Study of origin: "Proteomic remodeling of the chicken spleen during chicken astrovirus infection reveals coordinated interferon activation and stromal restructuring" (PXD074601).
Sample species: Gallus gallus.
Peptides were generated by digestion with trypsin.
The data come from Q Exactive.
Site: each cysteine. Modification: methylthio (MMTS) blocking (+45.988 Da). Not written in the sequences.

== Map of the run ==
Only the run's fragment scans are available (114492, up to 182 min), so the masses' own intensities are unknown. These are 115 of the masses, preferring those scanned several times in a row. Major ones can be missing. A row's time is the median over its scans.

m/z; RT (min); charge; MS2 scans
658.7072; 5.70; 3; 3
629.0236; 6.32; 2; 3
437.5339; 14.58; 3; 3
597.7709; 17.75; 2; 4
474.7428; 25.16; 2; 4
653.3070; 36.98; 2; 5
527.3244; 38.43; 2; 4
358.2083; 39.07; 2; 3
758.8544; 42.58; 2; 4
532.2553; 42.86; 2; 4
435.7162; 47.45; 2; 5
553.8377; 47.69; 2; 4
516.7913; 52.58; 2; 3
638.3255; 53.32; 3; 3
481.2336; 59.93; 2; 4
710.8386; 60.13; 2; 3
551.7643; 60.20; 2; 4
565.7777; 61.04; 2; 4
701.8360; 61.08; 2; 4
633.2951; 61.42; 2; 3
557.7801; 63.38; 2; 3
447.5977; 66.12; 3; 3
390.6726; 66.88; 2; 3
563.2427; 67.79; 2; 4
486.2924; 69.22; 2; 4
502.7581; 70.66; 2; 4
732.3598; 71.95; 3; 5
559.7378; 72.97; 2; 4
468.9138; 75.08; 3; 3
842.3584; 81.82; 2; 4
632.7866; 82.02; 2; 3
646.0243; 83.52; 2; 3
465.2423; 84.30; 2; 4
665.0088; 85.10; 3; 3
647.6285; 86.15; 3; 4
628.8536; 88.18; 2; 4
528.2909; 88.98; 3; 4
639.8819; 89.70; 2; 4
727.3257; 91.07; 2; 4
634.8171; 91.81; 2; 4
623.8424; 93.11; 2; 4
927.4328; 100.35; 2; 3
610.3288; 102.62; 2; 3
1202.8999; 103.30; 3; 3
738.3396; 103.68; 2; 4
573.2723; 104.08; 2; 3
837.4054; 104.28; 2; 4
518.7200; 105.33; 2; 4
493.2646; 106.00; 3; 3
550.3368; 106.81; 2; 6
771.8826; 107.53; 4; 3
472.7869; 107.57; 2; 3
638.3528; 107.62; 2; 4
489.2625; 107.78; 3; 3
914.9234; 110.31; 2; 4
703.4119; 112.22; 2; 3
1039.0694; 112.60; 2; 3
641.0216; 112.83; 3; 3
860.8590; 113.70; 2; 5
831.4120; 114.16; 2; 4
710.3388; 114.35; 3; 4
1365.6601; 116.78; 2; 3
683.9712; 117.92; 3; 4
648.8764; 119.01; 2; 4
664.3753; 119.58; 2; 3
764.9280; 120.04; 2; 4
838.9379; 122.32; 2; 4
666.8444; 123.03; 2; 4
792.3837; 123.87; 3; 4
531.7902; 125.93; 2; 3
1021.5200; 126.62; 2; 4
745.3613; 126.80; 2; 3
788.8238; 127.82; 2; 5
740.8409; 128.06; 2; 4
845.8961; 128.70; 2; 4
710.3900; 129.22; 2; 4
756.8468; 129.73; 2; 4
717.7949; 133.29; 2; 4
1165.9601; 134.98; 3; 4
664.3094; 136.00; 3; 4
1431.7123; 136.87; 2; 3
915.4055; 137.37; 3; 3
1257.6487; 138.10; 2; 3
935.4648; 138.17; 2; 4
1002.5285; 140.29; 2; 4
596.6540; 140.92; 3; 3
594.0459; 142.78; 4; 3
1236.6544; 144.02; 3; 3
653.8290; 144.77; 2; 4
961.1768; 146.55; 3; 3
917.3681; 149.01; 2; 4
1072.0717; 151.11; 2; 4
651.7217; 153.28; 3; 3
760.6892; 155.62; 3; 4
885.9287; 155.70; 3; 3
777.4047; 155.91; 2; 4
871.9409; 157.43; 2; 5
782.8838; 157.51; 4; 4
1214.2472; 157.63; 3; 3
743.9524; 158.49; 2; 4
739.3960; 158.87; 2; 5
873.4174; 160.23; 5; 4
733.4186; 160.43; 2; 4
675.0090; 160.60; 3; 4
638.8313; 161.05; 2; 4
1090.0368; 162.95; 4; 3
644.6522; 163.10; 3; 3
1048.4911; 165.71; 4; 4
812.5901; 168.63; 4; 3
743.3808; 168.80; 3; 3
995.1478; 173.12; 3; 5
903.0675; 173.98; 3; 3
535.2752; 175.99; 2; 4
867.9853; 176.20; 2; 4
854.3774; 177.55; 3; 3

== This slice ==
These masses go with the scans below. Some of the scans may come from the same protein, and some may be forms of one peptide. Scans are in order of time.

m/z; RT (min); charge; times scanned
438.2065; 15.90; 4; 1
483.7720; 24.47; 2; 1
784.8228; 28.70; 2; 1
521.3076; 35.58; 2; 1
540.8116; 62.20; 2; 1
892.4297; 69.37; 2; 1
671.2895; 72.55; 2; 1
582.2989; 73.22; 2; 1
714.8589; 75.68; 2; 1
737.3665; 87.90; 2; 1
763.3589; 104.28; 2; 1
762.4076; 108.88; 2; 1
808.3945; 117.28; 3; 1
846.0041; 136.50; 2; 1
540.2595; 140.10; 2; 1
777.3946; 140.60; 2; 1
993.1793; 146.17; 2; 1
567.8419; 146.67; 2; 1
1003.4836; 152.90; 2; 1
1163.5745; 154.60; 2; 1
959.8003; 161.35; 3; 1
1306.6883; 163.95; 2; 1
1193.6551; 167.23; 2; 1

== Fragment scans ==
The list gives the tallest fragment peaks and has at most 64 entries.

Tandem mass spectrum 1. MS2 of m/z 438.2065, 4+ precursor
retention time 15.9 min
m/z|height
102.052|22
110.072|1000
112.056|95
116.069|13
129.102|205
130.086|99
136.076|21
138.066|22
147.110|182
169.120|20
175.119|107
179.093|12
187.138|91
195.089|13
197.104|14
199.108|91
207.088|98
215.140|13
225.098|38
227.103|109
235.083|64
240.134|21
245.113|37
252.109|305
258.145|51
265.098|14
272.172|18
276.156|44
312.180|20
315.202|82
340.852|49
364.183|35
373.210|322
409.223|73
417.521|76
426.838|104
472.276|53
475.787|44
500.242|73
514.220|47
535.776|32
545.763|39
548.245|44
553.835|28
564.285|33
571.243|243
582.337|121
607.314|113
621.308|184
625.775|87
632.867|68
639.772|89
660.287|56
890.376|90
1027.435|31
Annotation: y2 276.156; y3 373.210; y4 472.276; y10++ 545.763; y10+++ 364.183; y14+++ 500.242; b2 252.109; b6 660.287; b11++ 571.243; b12++ 639.772; y1-H2O 129.102; y1-NH3 130.086; y2-H2O 258.145; b2-NH3 235.083; int(HG) 195.089; int(SH-CO) 197.104; int(PE-CO) 199.108; int(SH-H2O) 207.088; int(SH) 225.098; int(PE) 227.103; imm(H) 110.072
Proposed sequence: HNPSSHHGATDHVPEK
ID confidence: 90%
Other candidates: none

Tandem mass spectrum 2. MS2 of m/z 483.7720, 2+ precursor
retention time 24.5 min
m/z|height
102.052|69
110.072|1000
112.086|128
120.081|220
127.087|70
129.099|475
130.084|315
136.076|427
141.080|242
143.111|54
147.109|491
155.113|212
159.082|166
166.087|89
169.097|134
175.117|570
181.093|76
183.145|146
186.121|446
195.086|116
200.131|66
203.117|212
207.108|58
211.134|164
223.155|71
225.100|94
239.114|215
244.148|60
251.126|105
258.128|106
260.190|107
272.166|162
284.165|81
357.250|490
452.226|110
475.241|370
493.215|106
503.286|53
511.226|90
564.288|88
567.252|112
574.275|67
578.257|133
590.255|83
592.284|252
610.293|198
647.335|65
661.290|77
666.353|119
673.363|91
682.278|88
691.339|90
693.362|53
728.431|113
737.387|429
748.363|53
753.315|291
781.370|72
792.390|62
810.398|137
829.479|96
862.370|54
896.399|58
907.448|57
Annotation: y3 357.250; y8 728.431; y9 829.479; b2 239.114; b6 511.226; b7 610.293; y1-NH3 130.084; b6-H2O 493.215; b7-H2O 592.284; imm(H) 110.072
Proposed sequence: HTGGASVPLK
ID confidence: 90%
Other candidates: none

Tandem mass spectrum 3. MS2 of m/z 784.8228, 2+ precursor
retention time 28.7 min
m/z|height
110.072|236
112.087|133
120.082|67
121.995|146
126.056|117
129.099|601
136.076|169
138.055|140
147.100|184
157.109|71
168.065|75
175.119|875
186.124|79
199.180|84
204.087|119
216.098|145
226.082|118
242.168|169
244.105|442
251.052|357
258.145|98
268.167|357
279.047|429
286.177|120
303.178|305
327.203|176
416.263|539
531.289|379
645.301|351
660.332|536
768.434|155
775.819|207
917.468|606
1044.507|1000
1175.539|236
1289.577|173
Annotation: y1 175.119; y2 303.178; y3 416.263; y4 531.289; y5 660.332; y7 917.468; y9 1175.539; y10++ 645.301; b2 279.047; y1-H2O 157.109; a2 251.052; int(EK) 258.145; imm(R-NH3) 112.087
Proposed sequence: CENEEEKEDLQR with an M+1 precursor
ID confidence: 99%
Other candidates: none

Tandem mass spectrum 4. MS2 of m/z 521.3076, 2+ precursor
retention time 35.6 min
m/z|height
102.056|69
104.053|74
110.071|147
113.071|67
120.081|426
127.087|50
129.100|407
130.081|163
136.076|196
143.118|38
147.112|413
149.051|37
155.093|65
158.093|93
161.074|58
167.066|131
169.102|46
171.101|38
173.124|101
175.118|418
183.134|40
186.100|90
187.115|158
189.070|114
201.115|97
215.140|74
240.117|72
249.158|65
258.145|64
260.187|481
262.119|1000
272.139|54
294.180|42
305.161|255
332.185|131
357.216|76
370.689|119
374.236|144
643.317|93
Annotation: -
Proposed sequence: unassigned

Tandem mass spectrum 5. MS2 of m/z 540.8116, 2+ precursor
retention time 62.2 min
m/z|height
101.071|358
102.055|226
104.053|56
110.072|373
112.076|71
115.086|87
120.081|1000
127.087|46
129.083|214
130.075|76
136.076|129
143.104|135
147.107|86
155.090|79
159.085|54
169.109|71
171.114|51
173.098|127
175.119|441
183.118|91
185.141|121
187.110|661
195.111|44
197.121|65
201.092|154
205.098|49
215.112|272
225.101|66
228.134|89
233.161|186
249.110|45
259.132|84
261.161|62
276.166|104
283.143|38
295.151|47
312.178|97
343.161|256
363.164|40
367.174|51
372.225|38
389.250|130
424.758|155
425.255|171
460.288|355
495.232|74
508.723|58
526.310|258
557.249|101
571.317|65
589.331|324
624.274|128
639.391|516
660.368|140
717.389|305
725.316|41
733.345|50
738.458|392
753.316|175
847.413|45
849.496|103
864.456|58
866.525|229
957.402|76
Annotation: y1 175.119; y2 312.178; y3 425.255; y4 526.310; y5 639.391; y6 738.458; y7 866.525; b3 343.161; y2-NH3 295.151; y7-NH3 849.496; y7-H2O++ 424.758; a2 187.110; imm(Q) 101.071; imm(H) 110.072
Proposed sequence: DVQVLTLHR
ID confidence: 99%
Other candidates: none
Likely co-fragmented peptide: AASHQEEFGAEALTR (3+, m/z 539.59): y2 276.166; b4 367.174; y3 389.250; y4 460.288; b5 495.232; y5 589.331; b6 624.274; y6 660.368; y7 717.389; b7 753.316; y8 864.456; b9 957.402

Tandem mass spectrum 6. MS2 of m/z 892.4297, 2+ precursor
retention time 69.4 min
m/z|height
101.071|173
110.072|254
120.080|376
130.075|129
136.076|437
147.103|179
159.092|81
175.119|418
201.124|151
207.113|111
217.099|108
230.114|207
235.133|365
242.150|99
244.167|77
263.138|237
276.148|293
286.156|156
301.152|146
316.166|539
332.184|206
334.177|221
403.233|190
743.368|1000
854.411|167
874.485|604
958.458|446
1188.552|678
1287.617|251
Annotation: y4 403.233; y7 743.368; y9 958.458; y11 1188.552; y12 1287.617; b3 334.177; y8-NH3 854.411; b2-H2O 217.099; b3-H2O 316.166; a2 207.113; int(VT) 201.124; int(VY) 263.138; imm(Q) 101.071; imm(F) 120.080; imm(Y) 136.076
Proposed sequence: FSVYVTESQPDQAGQK
ID confidence: 90%
Other candidates: none

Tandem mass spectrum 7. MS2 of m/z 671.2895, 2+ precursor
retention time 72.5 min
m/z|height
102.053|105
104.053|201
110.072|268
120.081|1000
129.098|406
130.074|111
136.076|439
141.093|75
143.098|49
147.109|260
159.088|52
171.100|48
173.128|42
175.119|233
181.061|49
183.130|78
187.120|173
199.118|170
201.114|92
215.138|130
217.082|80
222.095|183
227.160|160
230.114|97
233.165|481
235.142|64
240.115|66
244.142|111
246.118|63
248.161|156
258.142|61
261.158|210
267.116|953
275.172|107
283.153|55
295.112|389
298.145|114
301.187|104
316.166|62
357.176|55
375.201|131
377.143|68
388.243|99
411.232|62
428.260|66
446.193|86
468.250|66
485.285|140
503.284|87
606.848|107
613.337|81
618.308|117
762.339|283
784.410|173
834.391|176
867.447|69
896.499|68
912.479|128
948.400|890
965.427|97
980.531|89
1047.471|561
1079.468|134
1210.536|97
Annotation: y1 175.119; y4 428.260; y5 485.285; y6 613.337; y7 762.339; y8++ 446.193; y9 948.400; y10 1047.471; y11 1210.536; b2 295.112; y4-NH3 411.232; y5-NH3 468.250; a2 267.116; imm(M) 104.053; imm(Y) 136.076
Proposed sequence: MYVGECQGPGVR
ID confidence: 99%
Other candidates: none

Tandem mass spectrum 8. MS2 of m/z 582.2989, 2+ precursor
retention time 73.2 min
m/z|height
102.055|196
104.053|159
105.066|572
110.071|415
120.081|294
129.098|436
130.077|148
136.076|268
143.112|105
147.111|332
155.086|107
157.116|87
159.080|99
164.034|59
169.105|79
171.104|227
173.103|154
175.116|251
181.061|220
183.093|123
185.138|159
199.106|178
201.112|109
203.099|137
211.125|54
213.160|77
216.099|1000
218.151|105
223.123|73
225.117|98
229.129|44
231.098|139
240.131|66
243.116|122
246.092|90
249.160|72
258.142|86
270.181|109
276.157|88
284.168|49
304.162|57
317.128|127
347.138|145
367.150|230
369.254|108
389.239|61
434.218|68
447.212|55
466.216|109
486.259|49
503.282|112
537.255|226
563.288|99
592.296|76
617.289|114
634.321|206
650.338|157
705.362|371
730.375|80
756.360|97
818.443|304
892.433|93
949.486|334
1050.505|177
Annotation: y1 147.111; y2 218.151; y3 367.150; y4 466.216; y5 537.255; y6 650.338; y8 892.433; y10 1050.505
Proposed sequence: IGTNQIAVCAK
ID confidence: 90%
Other candidates: none
Likely co-fragmented peptide: SQMLAMNIEK (2+, m/z 582.79): b2 216.099; y2 276.157; b3 347.138; y3 389.239; y4 503.282; y5 634.321; y6 705.362; y7 818.443; y8 949.486

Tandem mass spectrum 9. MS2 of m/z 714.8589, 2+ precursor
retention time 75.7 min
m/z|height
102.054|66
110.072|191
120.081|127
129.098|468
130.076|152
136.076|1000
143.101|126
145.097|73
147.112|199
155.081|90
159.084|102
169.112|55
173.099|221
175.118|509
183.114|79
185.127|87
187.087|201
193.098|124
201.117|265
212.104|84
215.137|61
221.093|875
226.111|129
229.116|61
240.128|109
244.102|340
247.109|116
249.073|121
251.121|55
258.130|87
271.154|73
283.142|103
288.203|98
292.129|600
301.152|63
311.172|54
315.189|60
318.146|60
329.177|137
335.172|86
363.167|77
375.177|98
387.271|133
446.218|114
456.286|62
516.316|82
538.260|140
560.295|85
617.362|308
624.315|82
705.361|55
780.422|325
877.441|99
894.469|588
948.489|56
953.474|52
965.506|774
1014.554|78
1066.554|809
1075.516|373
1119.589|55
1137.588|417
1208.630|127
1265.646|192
Annotation: y1 175.118; y2 288.203; y3 387.271; y4 516.316; y5 617.362; y6 780.422; y7 894.469; y8 965.506; y9 1066.554; y10 1137.588; y11 1208.630; y12 1265.646; b2 221.093; b3 292.129; b4 363.167; y7-NH3 877.441; y8-NH3 948.489; y10-H2O 1119.589; y10-H2O++ 560.295; a2 193.098; a4 335.172; int(EV) 229.116; int(GAAT) 301.152; imm(E) 102.054; imm(Y) 136.076
Proposed sequence: YGAATANYTEVLR
ID confidence: 99%
Other candidates: none

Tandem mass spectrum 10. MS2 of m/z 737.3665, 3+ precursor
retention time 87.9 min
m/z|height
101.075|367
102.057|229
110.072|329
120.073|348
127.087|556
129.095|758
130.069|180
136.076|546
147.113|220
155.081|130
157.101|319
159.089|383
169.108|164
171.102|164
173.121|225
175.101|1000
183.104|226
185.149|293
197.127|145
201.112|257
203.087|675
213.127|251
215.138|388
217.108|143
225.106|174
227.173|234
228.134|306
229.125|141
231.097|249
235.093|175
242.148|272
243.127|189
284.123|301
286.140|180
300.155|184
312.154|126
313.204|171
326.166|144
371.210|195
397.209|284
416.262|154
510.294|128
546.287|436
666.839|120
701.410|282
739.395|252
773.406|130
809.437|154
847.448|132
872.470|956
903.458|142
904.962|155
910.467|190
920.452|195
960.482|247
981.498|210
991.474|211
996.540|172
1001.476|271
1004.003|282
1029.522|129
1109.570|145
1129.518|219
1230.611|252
Annotation: y1 147.113; y6 546.287; y8 773.406; y9 910.467; y10 981.498; y11 1109.570; y17++ 847.448; y18++ 904.962; b2 203.087; y19-NH3++ 960.482; imm(H) 110.072
Proposed sequence: AMAQDTIDAAIQAHNLPAGSSK
ID confidence: 90%
Other candidates: none

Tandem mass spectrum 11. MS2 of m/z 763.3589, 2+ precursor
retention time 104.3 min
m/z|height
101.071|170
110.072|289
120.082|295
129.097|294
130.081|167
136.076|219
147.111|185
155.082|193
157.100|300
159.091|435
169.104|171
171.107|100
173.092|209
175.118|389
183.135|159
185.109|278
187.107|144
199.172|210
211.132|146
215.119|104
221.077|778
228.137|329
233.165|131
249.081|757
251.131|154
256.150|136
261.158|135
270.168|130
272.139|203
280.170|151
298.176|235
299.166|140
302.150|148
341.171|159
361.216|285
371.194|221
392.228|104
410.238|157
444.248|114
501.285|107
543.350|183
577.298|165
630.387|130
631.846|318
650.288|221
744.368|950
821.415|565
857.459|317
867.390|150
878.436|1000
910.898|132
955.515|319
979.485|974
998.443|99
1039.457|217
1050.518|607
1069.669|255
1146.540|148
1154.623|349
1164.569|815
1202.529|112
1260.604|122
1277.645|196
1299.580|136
Annotation: y1 175.118; y3 361.216; y5 577.298; y7 821.415; y8 878.436; y9 979.485; y10 1050.518; y11 1164.569; y12 1277.645; y11-H2O 1146.540; y12-NH3 1260.604; a2 221.077; int(GPF) 302.150; imm(F) 120.082
Proposed sequence: CVINATGPFTDSVR
ID confidence: 99%
Other candidates: none

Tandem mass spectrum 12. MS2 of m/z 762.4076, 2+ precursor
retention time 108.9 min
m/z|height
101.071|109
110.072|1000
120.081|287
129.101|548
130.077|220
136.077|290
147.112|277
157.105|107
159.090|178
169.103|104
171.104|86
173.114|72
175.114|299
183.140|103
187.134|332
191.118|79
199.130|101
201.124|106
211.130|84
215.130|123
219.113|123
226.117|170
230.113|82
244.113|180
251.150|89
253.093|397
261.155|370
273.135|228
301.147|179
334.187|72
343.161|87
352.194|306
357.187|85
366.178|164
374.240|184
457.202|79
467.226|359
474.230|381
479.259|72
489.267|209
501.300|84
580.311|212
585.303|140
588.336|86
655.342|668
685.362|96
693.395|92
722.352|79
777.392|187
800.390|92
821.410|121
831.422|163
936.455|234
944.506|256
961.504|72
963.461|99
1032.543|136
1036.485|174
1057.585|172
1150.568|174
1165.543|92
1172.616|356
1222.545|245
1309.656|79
Annotation: y1 147.112; y2 261.155; y3 374.240; y4 489.267; y5 588.336; y7 831.422; y8 944.506; y9 1057.585; y10 1172.616; y11++ 655.342; b3 352.194; b4 467.226; b5 580.311; b6 693.395; b10 1150.568; y1-H2O 129.101; b3-H2O 334.187; int(LH) 251.150; int(HD) 253.093; int(NEV) 343.161; int(LHD) 366.178; int(LHDI) 479.259; imm(H) 110.072
Proposed sequence: TLHDILNEVDLNK
ID confidence: 99%
Other candidates: none

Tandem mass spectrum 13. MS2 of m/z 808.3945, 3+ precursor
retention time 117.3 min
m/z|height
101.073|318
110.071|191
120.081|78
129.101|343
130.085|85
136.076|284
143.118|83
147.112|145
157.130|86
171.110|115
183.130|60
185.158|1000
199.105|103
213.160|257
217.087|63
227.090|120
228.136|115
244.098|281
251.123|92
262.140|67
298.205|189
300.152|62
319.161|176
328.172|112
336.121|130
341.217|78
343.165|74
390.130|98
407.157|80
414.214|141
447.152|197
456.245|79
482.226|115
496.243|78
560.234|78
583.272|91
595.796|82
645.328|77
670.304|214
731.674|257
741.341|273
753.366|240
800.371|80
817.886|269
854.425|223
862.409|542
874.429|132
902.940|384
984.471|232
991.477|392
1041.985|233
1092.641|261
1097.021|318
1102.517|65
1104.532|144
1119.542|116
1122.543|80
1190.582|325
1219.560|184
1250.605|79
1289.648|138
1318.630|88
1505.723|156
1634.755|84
Annotation: y1 147.112; y2 262.140; y3 319.161; y4 482.226; y5 583.272; y6 670.304; y7 741.341; y8 854.425; y9 991.477; y9++ 496.243; y10 1119.542; y11 1190.582; y11++ 595.796; y12 1289.648; y12++ 645.328; y14 1505.723; y14++ 753.366; y15 1634.755; y15++ 817.886; y16++ 874.429; y17++ 902.940; y18++ 984.471; y19++ 1041.985; b2 213.160; b3 341.217; b4 456.245; y1-H2O 129.101; y1-NH3 130.085; y10-NH3 1102.517; int(VQ) 228.136; int(DYG) 336.121; int(QDY) 407.157; imm(H) 110.071; imm(Y) 136.076
Proposed sequence: LVQDYGLESEVAQHLASTYGDK
ID confidence: 99%
Other candidates: none

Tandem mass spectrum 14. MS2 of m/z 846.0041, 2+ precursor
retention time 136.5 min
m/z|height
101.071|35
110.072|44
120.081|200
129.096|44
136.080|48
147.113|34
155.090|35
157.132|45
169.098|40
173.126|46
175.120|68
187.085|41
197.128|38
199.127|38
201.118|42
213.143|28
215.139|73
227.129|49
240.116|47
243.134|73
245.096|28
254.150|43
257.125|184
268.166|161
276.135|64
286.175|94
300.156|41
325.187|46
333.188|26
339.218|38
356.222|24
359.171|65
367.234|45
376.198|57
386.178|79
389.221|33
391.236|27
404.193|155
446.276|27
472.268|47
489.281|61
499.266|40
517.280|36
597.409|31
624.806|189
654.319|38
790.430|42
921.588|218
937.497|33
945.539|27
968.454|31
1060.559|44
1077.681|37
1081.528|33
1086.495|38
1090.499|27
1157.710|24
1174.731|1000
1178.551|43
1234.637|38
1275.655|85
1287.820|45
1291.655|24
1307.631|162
Annotation: y1 175.120; y5 597.409; y8 921.588; y10 1077.681; y11 1174.731; y12 1287.820; b3 257.125; b4 404.193; b5 517.280; y11-NH3 1157.710; b5-H2O 499.266; b7-NH3 654.319; a1 101.071; a4 376.198; a5 489.281; int(VP) 197.128; int(PGV) 254.150; int(IPG) 268.166; int(GAF) 276.135; int(PVQ) 325.187; int(IPGV) 367.234; int(GAFI) 389.221; imm(F) 120.081
Proposed sequence: QGAFIPGVPVQPVLLR
ID confidence: 90%
Other candidates: none

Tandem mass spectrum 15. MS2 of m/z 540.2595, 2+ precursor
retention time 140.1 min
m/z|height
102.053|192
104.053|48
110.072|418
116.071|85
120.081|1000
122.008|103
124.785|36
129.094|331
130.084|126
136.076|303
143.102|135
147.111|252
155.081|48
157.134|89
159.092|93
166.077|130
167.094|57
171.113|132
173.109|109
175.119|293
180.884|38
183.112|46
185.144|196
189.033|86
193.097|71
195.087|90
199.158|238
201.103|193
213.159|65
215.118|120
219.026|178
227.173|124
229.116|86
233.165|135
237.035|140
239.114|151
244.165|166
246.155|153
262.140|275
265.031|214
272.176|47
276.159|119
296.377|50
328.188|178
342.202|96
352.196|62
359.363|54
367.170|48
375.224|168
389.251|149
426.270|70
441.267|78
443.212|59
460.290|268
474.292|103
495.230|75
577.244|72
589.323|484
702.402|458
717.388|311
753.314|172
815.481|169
Annotation: y1 147.111; y2 262.140; y3 375.224; y4 474.292; y5 589.323; y6 702.402; y7 815.481; b2 265.031; y1-NH3 130.084; a1 122.008; a2 237.035; int(LDV) 328.188; int(DIL) 342.202; int(ILDV) 441.267; int(DVLD) 443.212
Proposed sequence: CDILDVLDK
ID confidence: 99%
Other candidates: none

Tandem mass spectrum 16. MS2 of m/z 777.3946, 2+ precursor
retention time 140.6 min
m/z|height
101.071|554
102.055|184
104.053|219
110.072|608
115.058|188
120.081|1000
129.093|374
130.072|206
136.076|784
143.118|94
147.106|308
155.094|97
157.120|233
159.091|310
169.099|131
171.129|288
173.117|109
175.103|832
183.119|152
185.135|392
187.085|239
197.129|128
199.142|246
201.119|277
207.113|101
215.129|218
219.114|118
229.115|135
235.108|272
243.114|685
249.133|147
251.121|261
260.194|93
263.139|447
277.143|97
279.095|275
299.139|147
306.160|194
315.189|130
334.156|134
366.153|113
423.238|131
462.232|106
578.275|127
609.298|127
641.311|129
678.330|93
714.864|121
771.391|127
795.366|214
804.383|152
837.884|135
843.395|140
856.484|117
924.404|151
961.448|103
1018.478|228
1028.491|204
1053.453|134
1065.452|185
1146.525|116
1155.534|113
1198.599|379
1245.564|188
Annotation: y2 260.194; y8 1028.491; y10 1198.599; imm(Q) 101.071; imm(E) 102.055; imm(F) 120.081; imm(Y) 136.076
Proposed sequence: GGQIGIEEFAEYLK
ID confidence: 35%
Other candidates: none

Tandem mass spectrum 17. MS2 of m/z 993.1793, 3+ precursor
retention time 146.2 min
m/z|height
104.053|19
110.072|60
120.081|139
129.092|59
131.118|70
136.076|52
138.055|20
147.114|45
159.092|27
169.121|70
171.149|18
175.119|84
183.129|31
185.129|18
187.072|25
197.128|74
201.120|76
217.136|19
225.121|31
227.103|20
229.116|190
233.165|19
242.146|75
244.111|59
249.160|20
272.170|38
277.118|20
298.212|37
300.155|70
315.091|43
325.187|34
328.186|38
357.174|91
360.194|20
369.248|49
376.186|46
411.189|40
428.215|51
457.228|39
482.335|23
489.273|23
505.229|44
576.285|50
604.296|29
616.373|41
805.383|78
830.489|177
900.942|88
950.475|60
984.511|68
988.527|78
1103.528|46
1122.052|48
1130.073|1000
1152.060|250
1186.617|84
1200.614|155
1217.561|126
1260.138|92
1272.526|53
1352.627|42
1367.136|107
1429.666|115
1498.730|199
Annotation: y1 175.119; y3 360.194; y7 830.489; y15++ 900.942; y16++ 950.475; y19++ 1130.073; y20++ 1186.617; y21++ 1260.138; b2 229.116; b3 328.186; b4 457.228; b5 604.296; b19++ 1122.052; a2 201.120; int(PV) 197.128; int(EF) 277.118; int(VEF) 376.186; int(VEFL) 489.273; int(EVEF) 505.229; imm(F) 120.081; imm(Y) 136.076
Proposed sequence: VEVEFLPVYVPTEEERNDPILFANR with an M+2 precursor
ID confidence: 90%
Other candidates: none

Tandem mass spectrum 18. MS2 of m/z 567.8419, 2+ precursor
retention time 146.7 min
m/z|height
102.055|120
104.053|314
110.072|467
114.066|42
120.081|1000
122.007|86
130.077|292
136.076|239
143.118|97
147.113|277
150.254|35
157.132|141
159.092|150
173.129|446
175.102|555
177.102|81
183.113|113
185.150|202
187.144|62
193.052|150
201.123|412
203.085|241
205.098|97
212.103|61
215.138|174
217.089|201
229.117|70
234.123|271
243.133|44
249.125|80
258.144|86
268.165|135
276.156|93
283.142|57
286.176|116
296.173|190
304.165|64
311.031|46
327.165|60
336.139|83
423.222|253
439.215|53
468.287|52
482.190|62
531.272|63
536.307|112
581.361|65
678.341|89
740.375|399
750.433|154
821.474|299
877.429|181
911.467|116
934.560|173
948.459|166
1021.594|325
Annotation: y1 147.113; y2 276.156; y3 423.222; y4 536.307; y6 750.433; y7 821.474; y8 934.560; y9 1021.594; b2 201.123; y2-H2O 258.144; b2-H2O 183.113; b5-H2O 468.287; b6-H2O 581.361; a2 173.129; int(LAT-H2O) 268.165; int(LAT) 286.176; imm(E) 102.055; imm(F) 120.081
Proposed sequence: ISLATLLFEK
ID confidence: 99%
Other candidates: none

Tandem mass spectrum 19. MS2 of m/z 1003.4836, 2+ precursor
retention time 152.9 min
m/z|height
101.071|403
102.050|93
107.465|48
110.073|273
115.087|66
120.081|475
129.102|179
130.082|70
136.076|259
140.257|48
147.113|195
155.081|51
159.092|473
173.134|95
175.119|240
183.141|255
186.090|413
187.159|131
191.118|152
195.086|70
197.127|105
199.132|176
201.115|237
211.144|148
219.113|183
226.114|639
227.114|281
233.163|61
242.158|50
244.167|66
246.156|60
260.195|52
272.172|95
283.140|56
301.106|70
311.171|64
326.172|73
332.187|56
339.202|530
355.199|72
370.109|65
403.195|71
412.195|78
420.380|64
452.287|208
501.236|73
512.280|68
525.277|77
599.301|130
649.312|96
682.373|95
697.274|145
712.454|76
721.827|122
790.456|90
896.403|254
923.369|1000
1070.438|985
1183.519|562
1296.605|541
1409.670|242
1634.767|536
Annotation: y1 175.119; y6 697.274; y8 923.369; y9 1070.438; y10 1183.519; y11 1296.605; int(PQI) 339.202; int(QWP) 412.195; int(PQIL) 452.287; int(WPQI) 525.277; imm(Q) 101.071; imm(F) 120.081; imm(W) 159.092
Proposed sequence: GQWPQILIFPEGTCTNR
ID confidence: 99%
Other candidates: none

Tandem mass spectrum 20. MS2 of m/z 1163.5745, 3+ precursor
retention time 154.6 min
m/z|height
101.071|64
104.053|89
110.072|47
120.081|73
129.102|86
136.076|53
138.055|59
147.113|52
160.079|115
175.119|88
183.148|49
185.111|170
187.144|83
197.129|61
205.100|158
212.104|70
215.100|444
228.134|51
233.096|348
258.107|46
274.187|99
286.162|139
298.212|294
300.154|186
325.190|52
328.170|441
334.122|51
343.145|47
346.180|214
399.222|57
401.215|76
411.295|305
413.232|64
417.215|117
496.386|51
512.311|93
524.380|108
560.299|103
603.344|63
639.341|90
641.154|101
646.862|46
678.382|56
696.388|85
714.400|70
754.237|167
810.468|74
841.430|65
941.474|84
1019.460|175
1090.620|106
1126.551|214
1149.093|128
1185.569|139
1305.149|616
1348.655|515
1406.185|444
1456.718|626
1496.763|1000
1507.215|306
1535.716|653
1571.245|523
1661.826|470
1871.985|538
Annotation: y1 175.119; y2 274.187; y5 603.344; y9 1090.620; y14 1661.826; y16 1871.985; y23++ 1305.149; y24++ 1348.655; y25++ 1406.185; y26++ 1456.718; y27++ 1507.215; y28++ 1535.716; y29++ 1571.245; b2 233.096; b3 346.180; b4 417.215; b3-H2O 328.170; a2 205.100; int(DV) 215.100; int(IN) 228.134; imm(M) 104.053; imm(H) 110.072; imm(F) 120.081
Proposed sequence: MTIAGTTDSPTDVTSHPIPTEEDINFILSEVR with an M+2 precursor
ID confidence: 90%
Other candidates: none

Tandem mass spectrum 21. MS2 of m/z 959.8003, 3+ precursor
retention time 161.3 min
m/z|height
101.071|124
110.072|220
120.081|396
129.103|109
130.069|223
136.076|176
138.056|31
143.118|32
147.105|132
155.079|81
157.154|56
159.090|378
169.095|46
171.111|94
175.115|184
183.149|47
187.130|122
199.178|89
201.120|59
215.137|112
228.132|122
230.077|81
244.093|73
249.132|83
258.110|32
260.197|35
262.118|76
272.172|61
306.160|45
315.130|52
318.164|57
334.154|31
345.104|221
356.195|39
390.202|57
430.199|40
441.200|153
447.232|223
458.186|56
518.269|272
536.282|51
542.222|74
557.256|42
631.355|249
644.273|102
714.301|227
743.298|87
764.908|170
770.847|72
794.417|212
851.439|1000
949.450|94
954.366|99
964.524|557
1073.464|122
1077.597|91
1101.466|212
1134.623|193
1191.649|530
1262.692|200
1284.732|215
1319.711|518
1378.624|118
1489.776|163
Annotation: y4 447.232; y5 518.269; y6 631.355; y7 794.417; y8 851.439; y9 964.524; y11 1134.623; y12 1191.649; y13 1262.692; y14 1319.711; b5 542.222; b7 743.298; b11 1101.466; b12++ 644.273; b14-H2O++ 714.301; b15-H2O++ 770.847; a11 1073.464; int(FW-CO) 306.160; int(FW) 334.154; imm(Q) 101.071; imm(H) 110.072; imm(F) 120.081; imm(Y) 136.076; imm(W) 159.090
Proposed sequence: SSHETNSGPGFWTGLGAGGLLGYLAGSQR
ID confidence: 99%
Other candidates: none

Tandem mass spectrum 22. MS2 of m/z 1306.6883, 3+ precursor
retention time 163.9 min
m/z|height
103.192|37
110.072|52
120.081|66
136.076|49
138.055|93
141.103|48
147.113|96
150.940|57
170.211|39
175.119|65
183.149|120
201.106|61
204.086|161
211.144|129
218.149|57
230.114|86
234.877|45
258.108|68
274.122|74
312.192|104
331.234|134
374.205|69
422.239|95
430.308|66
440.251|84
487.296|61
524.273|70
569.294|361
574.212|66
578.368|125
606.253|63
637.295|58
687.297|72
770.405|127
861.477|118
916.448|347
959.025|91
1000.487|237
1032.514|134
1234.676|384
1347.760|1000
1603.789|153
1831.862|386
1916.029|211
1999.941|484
Annotation: y1 147.113; y2 218.149; y3 331.234; y4 430.308; y9 1032.514; y14 1603.789; y16 1831.862; y16++ 916.448; y18 1999.941; y18++ 1000.487; b5 578.368; b8 861.477; b11 1234.676; b12 1347.760; b17 1916.029; b8-H2O++ 422.239; int(PL-CO) 183.149; int(PL) 211.144; int(TQ) 230.114; int(QE) 258.108; int(PIT) 312.192; int(PLY) 374.205; int(PITQ) 440.251; int(PMTED) 574.212; int(PMTEDL) 687.297; imm(H) 110.072; imm(Y) 136.076
Proposed sequence: LTLLHPGEPLYIPITQEPAPMTEDLLEEQSEVLAK with an M+3 precursor
ID confidence: 90%
Other candidates: none

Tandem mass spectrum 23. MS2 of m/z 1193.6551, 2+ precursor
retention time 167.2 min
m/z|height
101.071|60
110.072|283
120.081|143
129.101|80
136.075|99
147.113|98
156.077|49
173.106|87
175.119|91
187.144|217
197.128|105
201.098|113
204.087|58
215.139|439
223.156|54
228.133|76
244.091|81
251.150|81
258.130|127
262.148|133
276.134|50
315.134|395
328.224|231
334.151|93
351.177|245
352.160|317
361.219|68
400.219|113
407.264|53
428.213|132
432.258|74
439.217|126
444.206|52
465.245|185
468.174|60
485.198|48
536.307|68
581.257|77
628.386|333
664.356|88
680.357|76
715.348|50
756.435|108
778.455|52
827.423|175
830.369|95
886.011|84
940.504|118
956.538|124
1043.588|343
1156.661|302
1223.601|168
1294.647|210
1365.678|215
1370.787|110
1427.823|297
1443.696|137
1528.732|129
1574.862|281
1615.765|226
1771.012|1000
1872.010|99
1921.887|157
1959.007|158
Annotation: y1 175.119; y2 262.148; y3 361.219; y4 432.258; y6 628.386; y7 756.435; y9 956.538; y10 1043.588; y11 1156.661; y13 1370.787; y14 1427.823; y15 1574.862; y17 1771.012; y17++ 886.011; b3 315.134; b4 428.213; a4 400.219; int(PV) 197.128; int(NL) 228.133; int(EN) 244.091; int(ENLS) 444.206; imm(Q) 101.071; imm(F) 120.081
Proposed sequence: AENLSTPVFGTILSSLQPVAVSR
ID confidence: 99%
Other candidates: none
Likely co-fragmented peptide: TLIVNNLSYAASEETLQELFK (2+, m/z 1192.12): y1 147.113; b2 215.139; b3 328.224; y3 407.264; y4 536.307; y11 1294.647

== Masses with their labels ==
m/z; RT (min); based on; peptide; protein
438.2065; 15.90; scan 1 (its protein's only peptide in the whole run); HNPSSHHGATDHVPEK; ING3 (rests on one peptide)
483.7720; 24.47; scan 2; HTGGASVPLK; CAPNS2
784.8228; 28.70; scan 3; CENEEEKEDLQR with an M+1 precursor; RAB3GAP1
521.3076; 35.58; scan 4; unknown; -
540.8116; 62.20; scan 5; DVQVLTLHR; Store-operated calcium entry-associated regulatory factor (Q5ZK00)
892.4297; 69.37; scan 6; FSVYVTESQPDQAGQK; EIF2B1
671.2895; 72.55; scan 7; MYVGECQGPGVR; RAB3GAP1
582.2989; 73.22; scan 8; IGTNQIAVCAK; EIF2B1
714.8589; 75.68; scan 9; YGAATANYTEVLR; GPD2
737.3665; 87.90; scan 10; AMAQDTIDAAIQAHNLPAGSSK; GPD2
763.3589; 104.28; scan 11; CVINATGPFTDSVR; GPD2
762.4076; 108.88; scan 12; TLHDILNEVDLNK; GPD2
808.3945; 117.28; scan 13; LVQDYGLESEVAQHLASTYGDK; GPD2
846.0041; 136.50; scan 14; QGAFIPGVPVQPVLLR; CAPNS2
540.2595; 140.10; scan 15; CDILDVLDK; YWHAE
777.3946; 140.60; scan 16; GGQIGIEEFAEYLK (only a guess); CAPNS2, if the peptide is right
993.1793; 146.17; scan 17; VEVEFLPVYVPTEEERNDPILFANR with an M+2 precursor; CAPNS2
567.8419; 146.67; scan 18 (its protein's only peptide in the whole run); ISLATLLFEK; RIOX1 (rests on one peptide)
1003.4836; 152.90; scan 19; GQWPQILIFPEGTCTNR; CAPNS2
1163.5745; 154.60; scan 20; MTIAGTTDSPTDVTSHPIPTEEDINFILSEVR with an M+2 precursor; GPD2
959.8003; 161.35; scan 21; SSHETNSGPGFWTGLGAGGLLGYLAGSQR; Store-operated calcium entry-associated regulatory factor (Q5ZK00)
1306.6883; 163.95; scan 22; LTLLHPGEPLYIPITQEPAPMTEDLLEEQSEVLAK with an M+3 precursor; RAB3GAP1
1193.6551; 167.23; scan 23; AENLSTPVFGTILSSLQPVAVSR; CAPNS2

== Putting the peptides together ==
- Scans 2, 14, 17, 19 and 23: 5 peptides of Lysophosphatidylcholine acyltransferase 2 (CAPNS2, A0A8V1A6T0). These scans cover residues 70-79, 146-168, 189-205, 213-228 and 260-284 of its 627 residues. Scan 16 may belong here too.
- Scans 3, 7 and 22: 3 peptides of Rab3 GTPase-activating protein catalytic subunit (RAB3GAP1, A0A8V0ZAZ7). These scans cover residues 203-214, 657-691 and 889-900 of its 1021 residues.
- Scans 5 and 21: 2 peptides of Store-operated calcium entry-associated regulatory factor (RCJMB04_14b7, Q5ZK00). These scans cover residues 33-41 and 223-251 of its 354 residues.
- Scans 6 and 8: 2 peptides of Translation initiation factor eIF2B subunit alpha (EIF2B1, F1NLG8). These scans cover residues 148-163 and 210-220 of its 302 residues.
- Scans 9, 10, 11, 12, 13 and 20: 6 peptides of Glycerol-3-phosphate dehydrogenase (GPD2, F1NCA2). These scans cover residues 239-251, 285-298, 349-380, 442-463, 483-504 and 663-675 of its 727 residues.